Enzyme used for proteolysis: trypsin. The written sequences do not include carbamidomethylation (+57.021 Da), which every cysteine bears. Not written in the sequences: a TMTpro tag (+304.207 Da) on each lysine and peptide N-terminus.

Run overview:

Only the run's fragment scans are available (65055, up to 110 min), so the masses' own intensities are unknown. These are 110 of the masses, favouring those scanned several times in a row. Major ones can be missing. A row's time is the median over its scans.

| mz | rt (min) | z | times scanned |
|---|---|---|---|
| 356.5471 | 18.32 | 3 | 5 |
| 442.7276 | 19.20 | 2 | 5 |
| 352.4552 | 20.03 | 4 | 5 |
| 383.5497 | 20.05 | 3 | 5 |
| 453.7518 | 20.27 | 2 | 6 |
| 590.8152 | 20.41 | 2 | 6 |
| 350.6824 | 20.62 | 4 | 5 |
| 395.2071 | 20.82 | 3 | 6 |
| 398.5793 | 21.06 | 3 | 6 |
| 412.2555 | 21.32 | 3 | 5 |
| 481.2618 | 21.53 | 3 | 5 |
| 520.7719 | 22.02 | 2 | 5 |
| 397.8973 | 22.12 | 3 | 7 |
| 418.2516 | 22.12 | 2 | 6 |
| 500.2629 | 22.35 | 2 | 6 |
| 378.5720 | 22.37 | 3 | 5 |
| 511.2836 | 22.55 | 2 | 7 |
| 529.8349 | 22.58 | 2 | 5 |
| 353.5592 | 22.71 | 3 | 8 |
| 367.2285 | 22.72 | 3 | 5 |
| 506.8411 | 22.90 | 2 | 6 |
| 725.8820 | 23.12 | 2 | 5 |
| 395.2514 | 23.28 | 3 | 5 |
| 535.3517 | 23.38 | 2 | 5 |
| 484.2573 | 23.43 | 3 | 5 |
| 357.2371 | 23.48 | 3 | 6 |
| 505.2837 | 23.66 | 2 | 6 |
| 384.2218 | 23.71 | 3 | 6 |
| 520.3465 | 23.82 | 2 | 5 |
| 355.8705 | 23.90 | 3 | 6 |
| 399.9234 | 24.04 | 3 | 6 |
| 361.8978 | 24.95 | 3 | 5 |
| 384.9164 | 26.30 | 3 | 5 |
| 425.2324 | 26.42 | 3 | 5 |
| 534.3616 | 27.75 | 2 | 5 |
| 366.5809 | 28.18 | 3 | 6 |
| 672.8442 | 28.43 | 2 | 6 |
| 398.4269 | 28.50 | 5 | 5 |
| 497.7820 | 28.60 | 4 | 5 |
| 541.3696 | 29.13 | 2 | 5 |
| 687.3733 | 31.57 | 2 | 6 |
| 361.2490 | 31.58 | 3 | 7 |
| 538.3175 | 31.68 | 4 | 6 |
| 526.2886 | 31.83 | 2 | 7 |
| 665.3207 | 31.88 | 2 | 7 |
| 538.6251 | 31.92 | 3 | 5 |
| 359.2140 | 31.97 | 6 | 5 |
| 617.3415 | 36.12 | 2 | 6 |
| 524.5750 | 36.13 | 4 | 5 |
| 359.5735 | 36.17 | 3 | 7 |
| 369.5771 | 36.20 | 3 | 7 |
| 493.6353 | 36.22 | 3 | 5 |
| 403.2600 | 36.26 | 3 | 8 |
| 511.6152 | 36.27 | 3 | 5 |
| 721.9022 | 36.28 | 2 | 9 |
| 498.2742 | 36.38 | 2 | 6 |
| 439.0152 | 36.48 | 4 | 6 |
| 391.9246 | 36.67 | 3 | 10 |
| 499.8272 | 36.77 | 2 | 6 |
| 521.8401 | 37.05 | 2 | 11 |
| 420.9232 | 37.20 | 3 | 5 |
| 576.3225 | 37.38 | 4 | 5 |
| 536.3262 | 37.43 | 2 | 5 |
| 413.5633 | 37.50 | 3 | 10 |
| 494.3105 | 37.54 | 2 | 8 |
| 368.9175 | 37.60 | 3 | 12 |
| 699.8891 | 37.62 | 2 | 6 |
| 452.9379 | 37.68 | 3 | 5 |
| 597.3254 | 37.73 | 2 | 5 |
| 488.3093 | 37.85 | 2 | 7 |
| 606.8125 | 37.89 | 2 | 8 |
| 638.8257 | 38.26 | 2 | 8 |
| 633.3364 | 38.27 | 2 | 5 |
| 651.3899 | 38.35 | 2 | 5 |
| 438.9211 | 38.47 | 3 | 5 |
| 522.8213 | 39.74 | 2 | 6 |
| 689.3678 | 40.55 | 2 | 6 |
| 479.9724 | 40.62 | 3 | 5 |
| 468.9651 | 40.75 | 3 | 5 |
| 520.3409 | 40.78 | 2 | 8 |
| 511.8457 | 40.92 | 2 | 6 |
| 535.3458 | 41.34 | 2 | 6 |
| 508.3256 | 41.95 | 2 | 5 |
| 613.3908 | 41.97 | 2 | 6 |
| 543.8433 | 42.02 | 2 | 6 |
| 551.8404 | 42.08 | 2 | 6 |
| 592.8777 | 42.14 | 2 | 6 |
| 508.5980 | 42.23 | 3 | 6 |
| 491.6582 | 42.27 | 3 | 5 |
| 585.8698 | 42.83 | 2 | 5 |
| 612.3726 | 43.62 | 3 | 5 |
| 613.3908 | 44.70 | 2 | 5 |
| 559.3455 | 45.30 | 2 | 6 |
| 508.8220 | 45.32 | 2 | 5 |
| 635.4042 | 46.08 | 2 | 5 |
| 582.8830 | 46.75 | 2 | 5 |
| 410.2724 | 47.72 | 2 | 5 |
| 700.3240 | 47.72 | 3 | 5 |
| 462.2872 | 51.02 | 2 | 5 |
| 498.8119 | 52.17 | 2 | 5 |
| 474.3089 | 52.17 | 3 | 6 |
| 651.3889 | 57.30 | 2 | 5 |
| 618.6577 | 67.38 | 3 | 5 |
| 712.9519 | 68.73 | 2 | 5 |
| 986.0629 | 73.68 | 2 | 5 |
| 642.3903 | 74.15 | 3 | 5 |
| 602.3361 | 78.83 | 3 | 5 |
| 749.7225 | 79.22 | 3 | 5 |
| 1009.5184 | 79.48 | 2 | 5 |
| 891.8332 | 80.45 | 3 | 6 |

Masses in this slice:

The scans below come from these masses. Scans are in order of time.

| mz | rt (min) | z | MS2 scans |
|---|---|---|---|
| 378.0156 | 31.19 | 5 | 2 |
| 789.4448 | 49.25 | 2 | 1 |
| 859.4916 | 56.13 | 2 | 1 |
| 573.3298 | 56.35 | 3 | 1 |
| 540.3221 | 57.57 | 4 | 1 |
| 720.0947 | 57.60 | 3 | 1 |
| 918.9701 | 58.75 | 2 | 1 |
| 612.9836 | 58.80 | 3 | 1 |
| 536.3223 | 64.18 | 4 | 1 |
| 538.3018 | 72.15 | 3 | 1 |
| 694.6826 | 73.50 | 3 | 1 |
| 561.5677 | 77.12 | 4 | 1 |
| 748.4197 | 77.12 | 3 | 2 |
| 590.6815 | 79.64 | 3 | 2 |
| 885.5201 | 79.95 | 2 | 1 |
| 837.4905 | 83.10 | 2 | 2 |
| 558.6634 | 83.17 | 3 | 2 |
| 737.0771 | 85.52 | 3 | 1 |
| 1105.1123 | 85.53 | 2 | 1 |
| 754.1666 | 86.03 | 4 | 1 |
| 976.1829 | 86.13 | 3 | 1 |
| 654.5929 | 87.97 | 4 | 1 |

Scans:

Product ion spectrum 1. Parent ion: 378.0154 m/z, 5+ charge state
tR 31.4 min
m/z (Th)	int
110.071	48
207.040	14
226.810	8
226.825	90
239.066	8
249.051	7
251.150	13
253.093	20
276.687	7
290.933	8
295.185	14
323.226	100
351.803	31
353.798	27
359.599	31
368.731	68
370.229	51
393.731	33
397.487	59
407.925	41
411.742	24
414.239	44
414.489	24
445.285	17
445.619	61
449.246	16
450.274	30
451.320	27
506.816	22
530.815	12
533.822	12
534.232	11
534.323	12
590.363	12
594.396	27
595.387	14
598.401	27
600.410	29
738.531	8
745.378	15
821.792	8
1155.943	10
Interpretation: unassigned

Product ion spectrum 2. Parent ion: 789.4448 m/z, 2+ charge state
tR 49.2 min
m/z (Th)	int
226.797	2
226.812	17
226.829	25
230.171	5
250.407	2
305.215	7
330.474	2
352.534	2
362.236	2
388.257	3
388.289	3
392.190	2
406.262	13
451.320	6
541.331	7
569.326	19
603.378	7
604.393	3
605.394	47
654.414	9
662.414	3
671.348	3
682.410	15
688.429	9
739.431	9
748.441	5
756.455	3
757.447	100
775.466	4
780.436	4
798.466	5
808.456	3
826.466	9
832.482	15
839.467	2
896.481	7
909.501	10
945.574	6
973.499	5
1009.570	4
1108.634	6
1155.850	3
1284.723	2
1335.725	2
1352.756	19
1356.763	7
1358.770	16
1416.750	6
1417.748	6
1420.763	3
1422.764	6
Interpretation: TYIGSM[Oxidation]PGK
Certainty: near certain, 99%
Explained peaks: p-CH4SO 2+ 757.447, y3 605.394, b2 569.326, b3 682.410, y6-CH4SO 832.482, b1 406.262, b6-CH4SO 909.501, b5 826.466, y4-CH4SO 688.429, b4 739.431, a3 654.414, a2 541.331, y6 896.481, whole tag 305.215, y7-CH4SO 945.574, y1 451.320, y8-CH4SO 1108.634, b6 973.499, a5 798.466, y5-CH4SO 775.466, y7 1009.570, p-H2O 2+ 780.436, b5-H2O 808.456, y5 839.467

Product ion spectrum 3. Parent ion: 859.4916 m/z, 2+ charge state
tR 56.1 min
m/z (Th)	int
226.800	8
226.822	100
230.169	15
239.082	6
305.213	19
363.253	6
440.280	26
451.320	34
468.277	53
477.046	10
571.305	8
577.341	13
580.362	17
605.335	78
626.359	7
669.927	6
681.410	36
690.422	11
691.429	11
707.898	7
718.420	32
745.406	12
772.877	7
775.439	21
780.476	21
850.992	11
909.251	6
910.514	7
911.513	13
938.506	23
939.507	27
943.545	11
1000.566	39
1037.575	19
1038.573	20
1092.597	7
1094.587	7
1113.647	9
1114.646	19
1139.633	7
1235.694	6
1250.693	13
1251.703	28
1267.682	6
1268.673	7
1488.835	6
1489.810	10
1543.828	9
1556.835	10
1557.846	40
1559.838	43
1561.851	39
Interpretation: YHLGYVTEK
Certainty: near certain, 99%
Explained peaks: b2 605.335, b1 468.277, y6 1000.566, y3 681.410, y1 451.320, b3 718.420, b5 isotope 939.507, a1 440.280, b5 938.506, b4 775.439, y4 780.476, b6 isotope 1038.573, whole tag 305.213, b6 1037.575, y2 580.362, a2 577.341, y5 943.545, a3 690.422, y7 1113.647, a5 910.514

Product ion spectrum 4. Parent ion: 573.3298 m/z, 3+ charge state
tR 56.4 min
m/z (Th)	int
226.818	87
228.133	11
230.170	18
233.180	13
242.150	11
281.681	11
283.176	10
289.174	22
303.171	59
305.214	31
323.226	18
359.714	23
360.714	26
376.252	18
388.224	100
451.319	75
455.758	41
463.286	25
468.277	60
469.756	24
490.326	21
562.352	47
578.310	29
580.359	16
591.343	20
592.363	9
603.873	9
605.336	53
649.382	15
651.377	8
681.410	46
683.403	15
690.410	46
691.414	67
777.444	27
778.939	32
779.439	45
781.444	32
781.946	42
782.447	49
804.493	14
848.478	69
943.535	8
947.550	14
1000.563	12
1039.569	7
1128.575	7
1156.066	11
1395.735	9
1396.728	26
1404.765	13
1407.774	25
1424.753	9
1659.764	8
Same neutral mass as scan 3, in a different charge state and at about the same time. The peaks in common include scan 3's b1, b2, y1, y2, y3, y5 and y6.
Interpretation: YHLGYVTEK
Certainty: near certain, 99%
Explained peaks: b4 2+ 388.224, y1 451.319, b1 468.277, b2 2+ 303.171, b2 605.336, y2-H2O 562.352, y3 681.410, whole tag 305.214, b5 2+ 469.756, b3 2+ 359.714, y2 580.359, y6 1000.563, y2-H2O 2+ 281.681, y5 943.535

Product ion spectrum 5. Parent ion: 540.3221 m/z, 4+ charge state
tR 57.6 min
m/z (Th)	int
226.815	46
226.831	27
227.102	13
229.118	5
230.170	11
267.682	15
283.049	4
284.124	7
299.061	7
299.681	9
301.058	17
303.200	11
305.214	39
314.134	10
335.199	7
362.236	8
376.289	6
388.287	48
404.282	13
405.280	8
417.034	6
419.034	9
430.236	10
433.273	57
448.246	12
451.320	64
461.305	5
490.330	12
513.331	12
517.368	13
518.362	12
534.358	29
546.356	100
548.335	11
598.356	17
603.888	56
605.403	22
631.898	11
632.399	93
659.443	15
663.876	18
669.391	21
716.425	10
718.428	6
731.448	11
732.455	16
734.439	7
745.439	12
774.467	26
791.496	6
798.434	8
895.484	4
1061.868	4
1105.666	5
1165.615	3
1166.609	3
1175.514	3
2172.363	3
Interpretation: GALLDKGPEAM[Oxidation]K
Certainty: near certain, 99%
Explained peaks: b3 546.356, b7 2+ 632.399, y1 451.320, b2 433.273, b6 2+ 603.888, whole tag 305.214, y2-CH4SO 534.358, b5 774.467, y3 669.391, y2 598.356, b4 659.443, y2-CH4SO 2+ 267.682, int PE 227.102, b9 2+ 745.439, int KG 490.330, a3 518.362, y5 2+ 448.246, int DK 548.335, y3-CH4SO 2+ 303.200, int KGPE 716.425, y2 2+ 299.681, b1 362.236, a2 405.280, y4 798.434, int GPE 284.124, y3 2+ 335.199, y4-CH4SO 734.439, int LD 229.118, y5 895.484

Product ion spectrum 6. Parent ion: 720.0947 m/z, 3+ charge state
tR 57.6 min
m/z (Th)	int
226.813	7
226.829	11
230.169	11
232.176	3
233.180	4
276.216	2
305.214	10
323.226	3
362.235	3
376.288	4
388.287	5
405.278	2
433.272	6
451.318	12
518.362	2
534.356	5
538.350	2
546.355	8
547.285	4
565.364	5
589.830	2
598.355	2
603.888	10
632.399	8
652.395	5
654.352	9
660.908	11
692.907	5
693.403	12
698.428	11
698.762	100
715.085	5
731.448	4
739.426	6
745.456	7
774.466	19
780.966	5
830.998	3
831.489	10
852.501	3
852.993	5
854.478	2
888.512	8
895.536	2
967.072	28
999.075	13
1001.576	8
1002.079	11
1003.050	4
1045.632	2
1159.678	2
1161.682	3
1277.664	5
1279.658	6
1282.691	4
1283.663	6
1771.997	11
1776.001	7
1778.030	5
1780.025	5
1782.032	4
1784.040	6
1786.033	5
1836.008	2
Same neutral mass as scan 5, in a different charge state and at about the same time. The peaks in common include that scan's b1, b2, b3, b5, b6 2+, b7 2+, y1 and y2.
Interpretation: GALLDKGPEAM[Oxidation]K
Certainty: near certain, 99%
Explained peaks: p-CH4SO 3+ 698.762, b5 774.466, y1 451.318, y7-CH4SO 2+ 660.908, y5-CH4SO 831.489, b6 2+ 603.888, whole tag 305.214, b7 2+ 632.399, y6-CH4SO 888.512, b3 546.355, b2 433.272, y7 2+ 692.907, b10 2+ 780.966, y11-NH3 1780.025, y2-CH4SO 534.356, b1 362.235, y2 598.355, b11 2+ 854.478, a3 518.362, a2 405.278

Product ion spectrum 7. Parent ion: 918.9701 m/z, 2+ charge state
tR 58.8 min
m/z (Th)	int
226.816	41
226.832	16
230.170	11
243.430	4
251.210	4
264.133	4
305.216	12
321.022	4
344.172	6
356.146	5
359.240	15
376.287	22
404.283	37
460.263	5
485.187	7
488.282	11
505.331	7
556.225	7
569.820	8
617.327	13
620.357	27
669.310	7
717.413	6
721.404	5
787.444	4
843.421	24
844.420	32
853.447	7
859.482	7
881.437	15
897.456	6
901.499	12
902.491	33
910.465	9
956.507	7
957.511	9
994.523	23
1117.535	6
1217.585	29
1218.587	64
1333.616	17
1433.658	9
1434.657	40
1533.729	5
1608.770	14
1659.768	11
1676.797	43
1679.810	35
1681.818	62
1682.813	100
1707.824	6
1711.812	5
Interpretation: VTDTCIPEEEAIR
Certainty: near certain, 99%
Explained peaks: b1 404.283, y10 1217.585, b3 620.357, y7 843.421, b6 994.523, a1 376.287, y3 359.240, b5 881.437, y5 617.327, whole tag 305.216, y4 488.282, y12 1433.658, p-NH3 2+ 910.465, b2 505.331, int PEEEAI 669.310, a5 853.447, y8 956.507, int PEEE 485.187, int PEEEA 556.225, int PEE 356.146, b4 721.404

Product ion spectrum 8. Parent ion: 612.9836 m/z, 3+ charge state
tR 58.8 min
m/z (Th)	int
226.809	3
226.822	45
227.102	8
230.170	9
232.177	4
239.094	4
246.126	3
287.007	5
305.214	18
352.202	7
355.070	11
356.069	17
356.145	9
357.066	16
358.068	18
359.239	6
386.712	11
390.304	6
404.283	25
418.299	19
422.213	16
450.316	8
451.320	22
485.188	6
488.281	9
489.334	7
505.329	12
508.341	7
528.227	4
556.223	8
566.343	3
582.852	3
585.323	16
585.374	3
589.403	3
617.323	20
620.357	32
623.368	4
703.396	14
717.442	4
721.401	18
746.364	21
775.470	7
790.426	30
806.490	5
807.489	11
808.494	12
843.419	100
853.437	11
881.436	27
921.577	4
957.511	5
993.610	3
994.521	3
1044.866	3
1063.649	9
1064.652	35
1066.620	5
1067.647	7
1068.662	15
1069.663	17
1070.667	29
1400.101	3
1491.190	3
Same neutral mass as scan 7, in a different charge state and at about the same time. The peaks in common include scan 7's b3, b4, b5, b6, y3, y4, y5 and y7.
Interpretation: VTDTCIPEEEAIR
Certainty: near certain, 99%
Explained peaks: y7 843.419, b3 620.357, b5 881.436, b1 404.283, y6 746.364, y5 617.323, whole tag 305.214, b4 721.401, y7 2+ 422.213, b4-H2O 703.396, b2 505.329, a5 853.437, y4 488.281, int PEE 356.145, int PEEEA 556.223, y3 359.239, int PEEE 485.188, b6 994.521

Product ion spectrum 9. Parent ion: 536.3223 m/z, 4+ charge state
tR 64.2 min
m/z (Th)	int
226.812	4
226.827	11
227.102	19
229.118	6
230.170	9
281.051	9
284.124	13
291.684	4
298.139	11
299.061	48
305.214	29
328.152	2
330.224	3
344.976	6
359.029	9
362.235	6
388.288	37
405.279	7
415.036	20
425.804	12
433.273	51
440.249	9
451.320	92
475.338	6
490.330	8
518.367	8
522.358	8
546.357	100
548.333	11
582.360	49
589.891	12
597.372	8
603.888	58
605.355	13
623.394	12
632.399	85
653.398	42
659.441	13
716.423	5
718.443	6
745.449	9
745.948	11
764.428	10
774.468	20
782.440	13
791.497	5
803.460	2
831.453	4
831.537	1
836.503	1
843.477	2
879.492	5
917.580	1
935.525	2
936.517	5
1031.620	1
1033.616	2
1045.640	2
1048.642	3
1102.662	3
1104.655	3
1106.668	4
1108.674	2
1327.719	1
Against scan 5, this peptide measures about 16.00 Da lighter. Recurring here: scan 5's b2, b3, b4, b5, b6 2+, b7 2+, b9 2+ and y1. Shifted by that mass, divided by the ion's charge: scan 5's y2 to 582.360, y2 2+ to 291.684, y3 to 653.398, y4 to 782.440, y5 to 879.492.
Interpretation: GALLDKGPEAMK
Certainty: near certain, 99%
Explained peaks: b3 546.357, y1 451.320, b7 2+ 632.399, b6 2+ 603.888, b2 433.273, y2 582.360, y3 653.398, whole tag 305.214, b5 774.468, int PE 227.102, b4 659.441, int DKG 605.355, int GPE 284.124, y4 782.440, b7-H2O 2+ 623.394, int PEA 298.139, b9 2+ isotope 745.948, int DK 548.333, y4-H2O 764.428, y5 2+ 440.249, b9 2+ 745.449, a3 518.367, int KG 490.330, a2 405.279, b1 362.235, int LD 229.118, int LDKG 718.443, y5 879.492, y6 936.517, int KGPE 716.423, y2 2+ 291.684

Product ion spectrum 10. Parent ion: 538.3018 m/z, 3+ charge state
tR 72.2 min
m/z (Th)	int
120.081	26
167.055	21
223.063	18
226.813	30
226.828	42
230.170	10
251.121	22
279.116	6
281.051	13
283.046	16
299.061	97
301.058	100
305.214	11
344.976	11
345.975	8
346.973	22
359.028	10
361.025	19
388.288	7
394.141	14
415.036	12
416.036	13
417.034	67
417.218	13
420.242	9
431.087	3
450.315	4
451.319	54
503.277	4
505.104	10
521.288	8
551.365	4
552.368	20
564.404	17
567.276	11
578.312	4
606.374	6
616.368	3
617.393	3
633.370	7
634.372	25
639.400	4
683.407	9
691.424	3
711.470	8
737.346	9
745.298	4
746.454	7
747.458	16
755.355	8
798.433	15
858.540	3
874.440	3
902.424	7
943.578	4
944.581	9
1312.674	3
Interpretation: DM[Oxidation]STFFIK
Certainty: near certain, 99%
Explained peaks: y1 451.319, immonium F 120.081, y2 564.404, b2 567.276, whole tag 305.214, b4-H2O 737.346, b1 420.242, b4 755.355, y3 711.470, b5 902.424, b2-CH4SO 503.277, y4 858.540

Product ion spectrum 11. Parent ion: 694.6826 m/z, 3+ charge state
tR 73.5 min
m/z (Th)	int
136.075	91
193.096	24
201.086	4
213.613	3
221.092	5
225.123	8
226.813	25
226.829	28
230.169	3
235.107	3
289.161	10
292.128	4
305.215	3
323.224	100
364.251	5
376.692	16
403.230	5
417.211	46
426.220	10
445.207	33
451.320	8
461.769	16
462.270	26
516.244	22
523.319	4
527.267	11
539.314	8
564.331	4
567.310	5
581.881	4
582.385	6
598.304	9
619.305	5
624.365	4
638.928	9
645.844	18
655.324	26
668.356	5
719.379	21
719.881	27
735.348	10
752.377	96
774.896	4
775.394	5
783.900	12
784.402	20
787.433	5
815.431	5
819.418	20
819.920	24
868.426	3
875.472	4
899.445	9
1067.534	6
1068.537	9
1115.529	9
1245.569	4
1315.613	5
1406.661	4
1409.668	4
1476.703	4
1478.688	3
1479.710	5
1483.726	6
Interpretation: unknown

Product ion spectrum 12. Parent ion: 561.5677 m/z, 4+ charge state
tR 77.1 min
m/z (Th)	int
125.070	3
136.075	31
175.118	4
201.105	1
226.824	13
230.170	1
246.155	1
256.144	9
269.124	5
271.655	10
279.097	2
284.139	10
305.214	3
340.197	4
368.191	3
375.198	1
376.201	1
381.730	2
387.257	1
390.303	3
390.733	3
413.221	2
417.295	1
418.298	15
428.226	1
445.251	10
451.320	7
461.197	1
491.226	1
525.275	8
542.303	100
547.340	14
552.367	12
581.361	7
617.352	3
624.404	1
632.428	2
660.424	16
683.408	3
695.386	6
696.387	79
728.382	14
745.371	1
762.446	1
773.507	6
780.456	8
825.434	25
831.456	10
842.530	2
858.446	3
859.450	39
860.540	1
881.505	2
Interpretation: LEILSTSNAETPMTK
Certainty: near certain, 99%
Explained peaks: b3 660.424, b1 418.298, b2 547.340, y2 552.367, y4 780.456, y1 451.320, b4 773.507, a1 390.303, y4 2+ 390.733, y3 683.408, whole tag 305.214, y5 881.505, b5-H2O 842.530, y4-H2O 2+ 381.730, a3 632.428, y4-H2O 762.446, b5 860.540
Probably co-isolated: LYDYPWPGNVR/3 at m/z 561.97, with y1 175.118, y4 445.251, y5 542.303, b2 581.361, b3 696.387, y6 728.382, y7 825.434, b4 859.450

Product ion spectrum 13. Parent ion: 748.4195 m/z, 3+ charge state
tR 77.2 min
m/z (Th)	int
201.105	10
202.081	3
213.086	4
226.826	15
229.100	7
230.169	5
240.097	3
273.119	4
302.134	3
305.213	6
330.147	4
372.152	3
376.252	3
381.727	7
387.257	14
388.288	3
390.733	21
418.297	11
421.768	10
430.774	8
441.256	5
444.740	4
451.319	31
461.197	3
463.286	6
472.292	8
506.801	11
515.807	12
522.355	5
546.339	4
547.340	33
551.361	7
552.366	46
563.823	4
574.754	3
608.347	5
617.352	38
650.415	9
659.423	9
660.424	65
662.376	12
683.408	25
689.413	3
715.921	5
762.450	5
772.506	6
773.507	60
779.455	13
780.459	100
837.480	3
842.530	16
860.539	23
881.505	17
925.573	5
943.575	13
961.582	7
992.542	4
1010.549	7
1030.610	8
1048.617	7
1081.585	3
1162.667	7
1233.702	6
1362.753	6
Same neutral mass as scan 12, at another charge and at about the same time. Shared peaks include that scan's b4, b5, y1, y2, y3, y4, y4 2+ and y5.
Interpretation: LEILSTSNAETPMTK
Certainty: near certain, 99%
Explained peaks: y4 780.459, b3 660.424, b4 773.507, y2 552.366, b2 547.340, y1 451.319, y3 683.408, b5 860.539, y4 2+ 390.733, y5 881.505, b5-H2O 842.530, b6-H2O 943.575, b1 418.297, int PM-CO 201.105, b7-H2O 1030.610, b8 1162.667, b7 1048.617, y6 1010.549, b6 961.582, y4-H2O 2+ 381.727, int PM 229.100, whole tag 305.213, b10 1362.753, b9 1233.702, y5 2+ 441.256, y4-H2O 762.450, int TPM 330.147, int SNA 273.119, y6-H2O 992.542, int SN 202.081, y7 1081.585, int AET 302.134

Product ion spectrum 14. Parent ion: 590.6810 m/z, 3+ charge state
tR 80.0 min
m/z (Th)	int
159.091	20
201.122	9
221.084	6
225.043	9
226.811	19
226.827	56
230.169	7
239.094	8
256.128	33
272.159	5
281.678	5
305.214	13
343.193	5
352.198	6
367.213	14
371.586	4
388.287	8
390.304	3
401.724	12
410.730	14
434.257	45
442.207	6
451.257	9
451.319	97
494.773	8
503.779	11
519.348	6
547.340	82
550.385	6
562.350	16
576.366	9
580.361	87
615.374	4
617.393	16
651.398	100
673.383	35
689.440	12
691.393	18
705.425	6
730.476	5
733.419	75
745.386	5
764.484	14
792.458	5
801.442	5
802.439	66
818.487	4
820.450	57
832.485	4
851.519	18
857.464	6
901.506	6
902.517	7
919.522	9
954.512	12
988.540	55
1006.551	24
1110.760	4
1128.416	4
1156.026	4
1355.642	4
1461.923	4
Interpretation: EIWSVSLAEK
Certainty: near certain, 99%
Explained peaks: y3 651.398, y1 451.319, y2 580.361, b2 547.340, b3 733.419, b4-H2O 802.439, b4 820.450, b6-H2O 988.540, b1 434.257, b6 1006.551, immonium W 159.091, y5 851.519, y2-H2O 562.350, y4 764.484, whole tag 305.214, int SL 201.122, b5 919.522, b5-H2O isotope 902.517, a2 519.348, b5-H2O 901.506, a3 705.425, y2-H2O 2+ 281.678, a4 792.458, int SLA 272.159
Probably co-isolated: LTGLEPGELFVHR/3 at m/z 591.34, with b3 576.366, b5 818.487, y7 857.464, y8 954.512

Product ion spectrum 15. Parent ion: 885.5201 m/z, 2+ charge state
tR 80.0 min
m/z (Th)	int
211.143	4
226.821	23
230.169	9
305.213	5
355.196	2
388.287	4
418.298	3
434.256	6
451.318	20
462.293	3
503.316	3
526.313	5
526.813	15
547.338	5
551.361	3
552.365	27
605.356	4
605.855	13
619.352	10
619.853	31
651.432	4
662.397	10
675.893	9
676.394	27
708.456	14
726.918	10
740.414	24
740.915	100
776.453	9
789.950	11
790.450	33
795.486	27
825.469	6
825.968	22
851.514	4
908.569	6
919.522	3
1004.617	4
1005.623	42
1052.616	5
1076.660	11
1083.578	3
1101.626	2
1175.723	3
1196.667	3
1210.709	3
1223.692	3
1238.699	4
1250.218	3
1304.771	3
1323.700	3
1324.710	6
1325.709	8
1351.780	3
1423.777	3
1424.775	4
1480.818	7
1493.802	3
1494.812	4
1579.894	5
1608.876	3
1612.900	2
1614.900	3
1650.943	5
Same neutral mass as scan 14, at another charge and at about the same time. Shared peaks include that scan's b1, b2, b5, y1 and y5.
Interpretation: EIWSVSLAEK
Certainty: very likely, 90%
Explained peaks: y1 451.318, b1 434.256, whole tag 305.213, b2 547.338, y5 851.514, y8 1223.692, b5 919.522, b7-H2O 1101.626
Probably co-isolated: GKEEWIEVAPLSGVTK/3 at m/z 885.86, with y2 552.365, y3 651.432, y4 708.456, y5 795.486, y6 908.569, y7 1005.623, b4 1052.616, y8 1076.660, y9 1175.723, b5 1238.699, y10 1304.771, b6 1351.780, b7 1480.818, b8 1579.894

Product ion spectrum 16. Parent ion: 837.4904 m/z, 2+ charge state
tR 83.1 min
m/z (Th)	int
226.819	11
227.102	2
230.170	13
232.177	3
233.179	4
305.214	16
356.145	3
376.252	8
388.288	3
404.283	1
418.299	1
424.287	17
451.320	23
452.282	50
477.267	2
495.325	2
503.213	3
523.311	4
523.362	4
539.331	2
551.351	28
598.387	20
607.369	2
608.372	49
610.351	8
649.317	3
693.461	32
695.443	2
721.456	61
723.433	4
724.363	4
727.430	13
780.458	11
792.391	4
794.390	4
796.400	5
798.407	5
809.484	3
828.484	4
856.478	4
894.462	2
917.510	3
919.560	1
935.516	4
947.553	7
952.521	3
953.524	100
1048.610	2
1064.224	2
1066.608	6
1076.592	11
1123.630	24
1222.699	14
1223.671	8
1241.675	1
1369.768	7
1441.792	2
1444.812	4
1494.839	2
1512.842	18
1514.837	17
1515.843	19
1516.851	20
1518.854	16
Interpretation: FVGLPEEFK
Certainty: near certain, 99%
Explained peaks: y5 953.524, b4 721.456, b1 452.282, b3 608.372, a4 693.461, b2 551.351, y7 1123.630, y1 451.320, y2 598.387, a1 424.287, whole tag 305.214, y8 1222.699, y3 727.430, b7 1076.592, b8 1223.671, b6 947.553, y6 1066.608, y4 856.478, y5-H2O 935.516, p-H2O 2+ 828.484, int PEE 356.145, int PEEF 503.213, int PE 227.102, y5 2+ 477.267, a6 919.560

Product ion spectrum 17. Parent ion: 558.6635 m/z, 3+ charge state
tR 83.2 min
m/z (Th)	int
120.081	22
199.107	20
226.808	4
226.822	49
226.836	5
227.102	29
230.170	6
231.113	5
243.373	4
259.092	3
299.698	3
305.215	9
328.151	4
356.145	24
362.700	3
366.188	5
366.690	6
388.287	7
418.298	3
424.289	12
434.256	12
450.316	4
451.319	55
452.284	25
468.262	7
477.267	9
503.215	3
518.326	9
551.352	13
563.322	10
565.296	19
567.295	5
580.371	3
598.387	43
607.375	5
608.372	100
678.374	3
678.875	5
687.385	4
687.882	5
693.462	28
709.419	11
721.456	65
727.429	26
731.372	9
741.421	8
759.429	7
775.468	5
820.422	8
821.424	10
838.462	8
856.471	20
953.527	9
Same neutral mass as scan 16, at another charge and at about the same time. The peaks in common include scan 16's b3, b4, y1, y2, y3, y4, y5 and y5 2+.
Interpretation: FVGLPEEFK
Certainty: near certain, 99%
Explained peaks: b3 608.372, b4 721.456, y1 451.319, y2 598.387, int PE 227.102, a4 693.462, y3 727.429, b1 452.284, int PEE 356.145, immonium F 120.081, int PE-CO 199.107, y4 856.471, b2 551.352, a1 424.289, y3-H2O 709.419, whole tag 305.215, y5 953.527, y5 2+ 477.267, y4-H2O 838.462, y5-H2O 2+ 468.262, y2 2+ 299.698, int EE 259.092, a3 580.371, int PEEF 503.215

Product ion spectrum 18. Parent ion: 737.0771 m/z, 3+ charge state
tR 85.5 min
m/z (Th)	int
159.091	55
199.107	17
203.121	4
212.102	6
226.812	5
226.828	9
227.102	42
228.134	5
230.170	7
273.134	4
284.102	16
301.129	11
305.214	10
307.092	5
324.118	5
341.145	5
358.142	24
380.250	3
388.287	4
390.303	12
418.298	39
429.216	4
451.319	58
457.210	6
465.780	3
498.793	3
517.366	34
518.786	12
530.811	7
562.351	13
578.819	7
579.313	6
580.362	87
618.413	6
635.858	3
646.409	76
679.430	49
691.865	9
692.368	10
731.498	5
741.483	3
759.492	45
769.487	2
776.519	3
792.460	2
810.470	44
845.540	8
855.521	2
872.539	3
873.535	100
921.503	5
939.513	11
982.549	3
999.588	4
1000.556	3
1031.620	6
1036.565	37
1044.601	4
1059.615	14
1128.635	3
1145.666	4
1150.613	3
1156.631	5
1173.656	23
Interpretation: IVELNWNPEMVEK
Certainty: near certain, 99%
Explained peaks: b5 873.535, y2 580.362, b3 646.409, y1 451.319, immonium W 159.091, y3 679.430, b4 759.492, y4 810.470, int PE 227.102, b1 418.298, y6 1036.565, b2 517.366, int PEM 358.142, b7 1173.656, int PE-CO 199.107, b6 1059.615, y2-H2O 562.351, y6 2+ 518.786, a1 390.303, int NW 301.129, y5 939.513, whole tag 305.214, a5 845.540, a6 1031.620, int NP 212.102, a3 618.413, int PEMV 457.210, int NPE 341.145, int LN 228.134, y5-H2O 921.503, b7-NH3 1156.631, a4 731.498, int NW-CO 273.134, a7 1145.666, b4-H2O 741.483, y7 1150.613, b5-H2O 855.521, y4-H2O 792.460

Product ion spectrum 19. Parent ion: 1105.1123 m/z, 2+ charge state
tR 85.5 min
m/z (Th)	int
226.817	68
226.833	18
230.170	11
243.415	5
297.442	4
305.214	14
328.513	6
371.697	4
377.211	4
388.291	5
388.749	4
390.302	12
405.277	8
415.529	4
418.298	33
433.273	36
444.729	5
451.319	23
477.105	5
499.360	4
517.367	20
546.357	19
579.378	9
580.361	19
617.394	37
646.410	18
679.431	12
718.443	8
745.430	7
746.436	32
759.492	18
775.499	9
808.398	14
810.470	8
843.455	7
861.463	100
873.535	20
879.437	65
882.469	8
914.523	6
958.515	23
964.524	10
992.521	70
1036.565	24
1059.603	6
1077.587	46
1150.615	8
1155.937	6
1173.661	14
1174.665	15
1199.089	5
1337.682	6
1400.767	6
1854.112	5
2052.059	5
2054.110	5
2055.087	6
The same neutral mass as scan 18, at another charge and at about the same time. Recurring here: scan 18's b5, b7, y1, y2, y3, y4, y6 and y7.
Interpretation: IVELNWNPEMVEK
Certainty: near certain, 99%
Explained peaks: b1 418.298, y6 1036.565, y1 451.319, b2 517.367, b5 873.535, y2 580.361, b3 646.410, b4 759.492, b7 isotope 1174.665, b7 1173.661, whole tag 305.214, a1 390.302, y3 679.431, y4 810.470, y7 1150.615, b2-H2O 499.360

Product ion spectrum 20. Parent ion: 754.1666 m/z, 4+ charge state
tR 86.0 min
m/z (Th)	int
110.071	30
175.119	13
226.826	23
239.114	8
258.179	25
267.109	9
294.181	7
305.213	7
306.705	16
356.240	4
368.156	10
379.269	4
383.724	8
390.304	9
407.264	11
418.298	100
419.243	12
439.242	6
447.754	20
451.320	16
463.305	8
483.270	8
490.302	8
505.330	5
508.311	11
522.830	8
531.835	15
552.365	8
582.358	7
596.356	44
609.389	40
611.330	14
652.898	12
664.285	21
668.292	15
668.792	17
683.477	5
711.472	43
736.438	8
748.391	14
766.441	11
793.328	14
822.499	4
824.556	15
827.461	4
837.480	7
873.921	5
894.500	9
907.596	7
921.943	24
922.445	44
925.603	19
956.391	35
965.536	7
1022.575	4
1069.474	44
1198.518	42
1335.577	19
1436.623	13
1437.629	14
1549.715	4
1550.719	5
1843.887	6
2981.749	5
Interpretation: ISFNAGAANASIDALGLTAENVGTK
Certainty: very likely, 90%
Explained peaks: b1 418.298, y3 609.389, y1 451.320, b4 766.441, a1 390.304, b6 894.500, y2 552.365, b7 965.536, whole tag 305.213, b5 837.480, b2 505.330, y5 822.499, y7 1022.575
Probably co-isolated: IPPVITHEIYEGWMDR/3 at m/z 754.06, with y1 175.119, y5 664.285, b4 711.472, y6 793.328, b5 824.556, b6 925.603, y7 956.391, y8 1069.474, y9 1198.518, y10 1335.577, y11 1436.623, y12 1549.715

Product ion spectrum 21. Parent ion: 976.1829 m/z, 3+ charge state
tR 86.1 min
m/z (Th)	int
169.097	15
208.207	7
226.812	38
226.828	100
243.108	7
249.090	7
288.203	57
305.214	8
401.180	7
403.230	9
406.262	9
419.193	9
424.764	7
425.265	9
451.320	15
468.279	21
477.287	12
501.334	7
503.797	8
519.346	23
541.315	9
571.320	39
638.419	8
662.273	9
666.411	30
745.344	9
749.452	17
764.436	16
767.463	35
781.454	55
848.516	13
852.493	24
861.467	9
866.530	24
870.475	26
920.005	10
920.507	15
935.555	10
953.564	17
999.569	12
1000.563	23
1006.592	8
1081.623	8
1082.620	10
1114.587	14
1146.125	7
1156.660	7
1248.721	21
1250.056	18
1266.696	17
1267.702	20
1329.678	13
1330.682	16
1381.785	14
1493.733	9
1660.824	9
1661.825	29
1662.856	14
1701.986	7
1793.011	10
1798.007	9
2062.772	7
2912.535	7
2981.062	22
Interpretation: TLFTVSAGGQPAYSQDFAPLPADIR
Certainty: near certain, 99%
Explained peaks: y2 288.203, y7 781.454, y5 571.320, b4 767.463, b3 666.411, b5 866.530, y8 852.493, b2 519.346, b10 isotope 1267.702, b10 1266.696, b4-H2O 749.452, b6 953.564, y7-NH3 764.436, y12 isotope 1330.682, int PA 169.097, y10 1114.587, b5-H2O 848.516, y12 1329.678, y9 999.569, b8 isotope 1082.620, b6-H2O 935.555, y15 1660.824, b1 406.262, y3 403.230, int PAYSQD 662.273, int PAYS 419.193, b8 1081.623, b7-H2O 1006.592, a3 638.419, whole tag 305.214, b2-H2O 501.334, int GGQ 243.108

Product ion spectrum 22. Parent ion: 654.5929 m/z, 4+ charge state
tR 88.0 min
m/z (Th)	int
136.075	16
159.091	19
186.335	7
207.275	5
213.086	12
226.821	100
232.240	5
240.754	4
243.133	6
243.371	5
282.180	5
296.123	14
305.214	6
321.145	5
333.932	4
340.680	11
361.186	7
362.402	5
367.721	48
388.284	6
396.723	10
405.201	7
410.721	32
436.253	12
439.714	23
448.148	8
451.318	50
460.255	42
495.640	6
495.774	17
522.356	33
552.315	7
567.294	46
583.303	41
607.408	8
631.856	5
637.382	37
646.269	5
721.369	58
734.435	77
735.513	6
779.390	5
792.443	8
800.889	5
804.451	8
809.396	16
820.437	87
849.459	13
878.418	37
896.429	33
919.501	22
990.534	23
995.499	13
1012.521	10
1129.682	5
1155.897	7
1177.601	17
Interpretation: MMPGVVALGEGAWYDPDAK
Certainty: near certain, 99%
Explained peaks: b5 820.437, y4 734.435, b4 721.369, y1 451.318, y4 2+ 367.721, b2 567.294, y3 637.382, y2 522.356, b7 990.534, b6 919.501, immonium W 159.091, immonium Y 136.075, y5 849.459, y6-NH3 995.499, b1 436.253, int DP 213.086, y6 1012.521, a5 792.443, whole tag 305.214

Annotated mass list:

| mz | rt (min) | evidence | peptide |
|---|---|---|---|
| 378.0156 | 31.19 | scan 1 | unknown |
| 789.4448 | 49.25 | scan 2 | TYIGSM[Oxidation]PGK |
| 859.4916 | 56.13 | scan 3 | YHLGYVTEK |
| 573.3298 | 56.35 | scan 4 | YHLGYVTEK |
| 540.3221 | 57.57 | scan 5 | GALLDKGPEAM[Oxidation]K |
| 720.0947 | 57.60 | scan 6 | GALLDKGPEAM[Oxidation]K |
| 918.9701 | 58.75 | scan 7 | VTDTCIPEEEAIR |
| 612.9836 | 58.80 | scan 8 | VTDTCIPEEEAIR |
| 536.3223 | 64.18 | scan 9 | GALLDKGPEAMK |
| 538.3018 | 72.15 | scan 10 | DM[Oxidation]STFFIK |
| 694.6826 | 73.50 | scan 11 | unknown |
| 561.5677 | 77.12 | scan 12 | LEILSTSNAETPMTK |
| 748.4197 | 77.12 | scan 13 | LEILSTSNAETPMTK |
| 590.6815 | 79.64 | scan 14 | EIWSVSLAEK |
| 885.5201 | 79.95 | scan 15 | EIWSVSLAEK |
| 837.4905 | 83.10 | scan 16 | FVGLPEEFK |
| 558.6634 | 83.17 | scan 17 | FVGLPEEFK |
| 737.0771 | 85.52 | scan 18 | IVELNWNPEMVEK |
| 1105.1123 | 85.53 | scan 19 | IVELNWNPEMVEK |
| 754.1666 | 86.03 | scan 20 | ISFNAGAANASIDALGLTAENVGTK |
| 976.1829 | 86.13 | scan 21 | TLFTVSAGGQPAYSQDFAPLPADIR |
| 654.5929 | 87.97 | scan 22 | MMPGVVALGEGAWYDPDAK |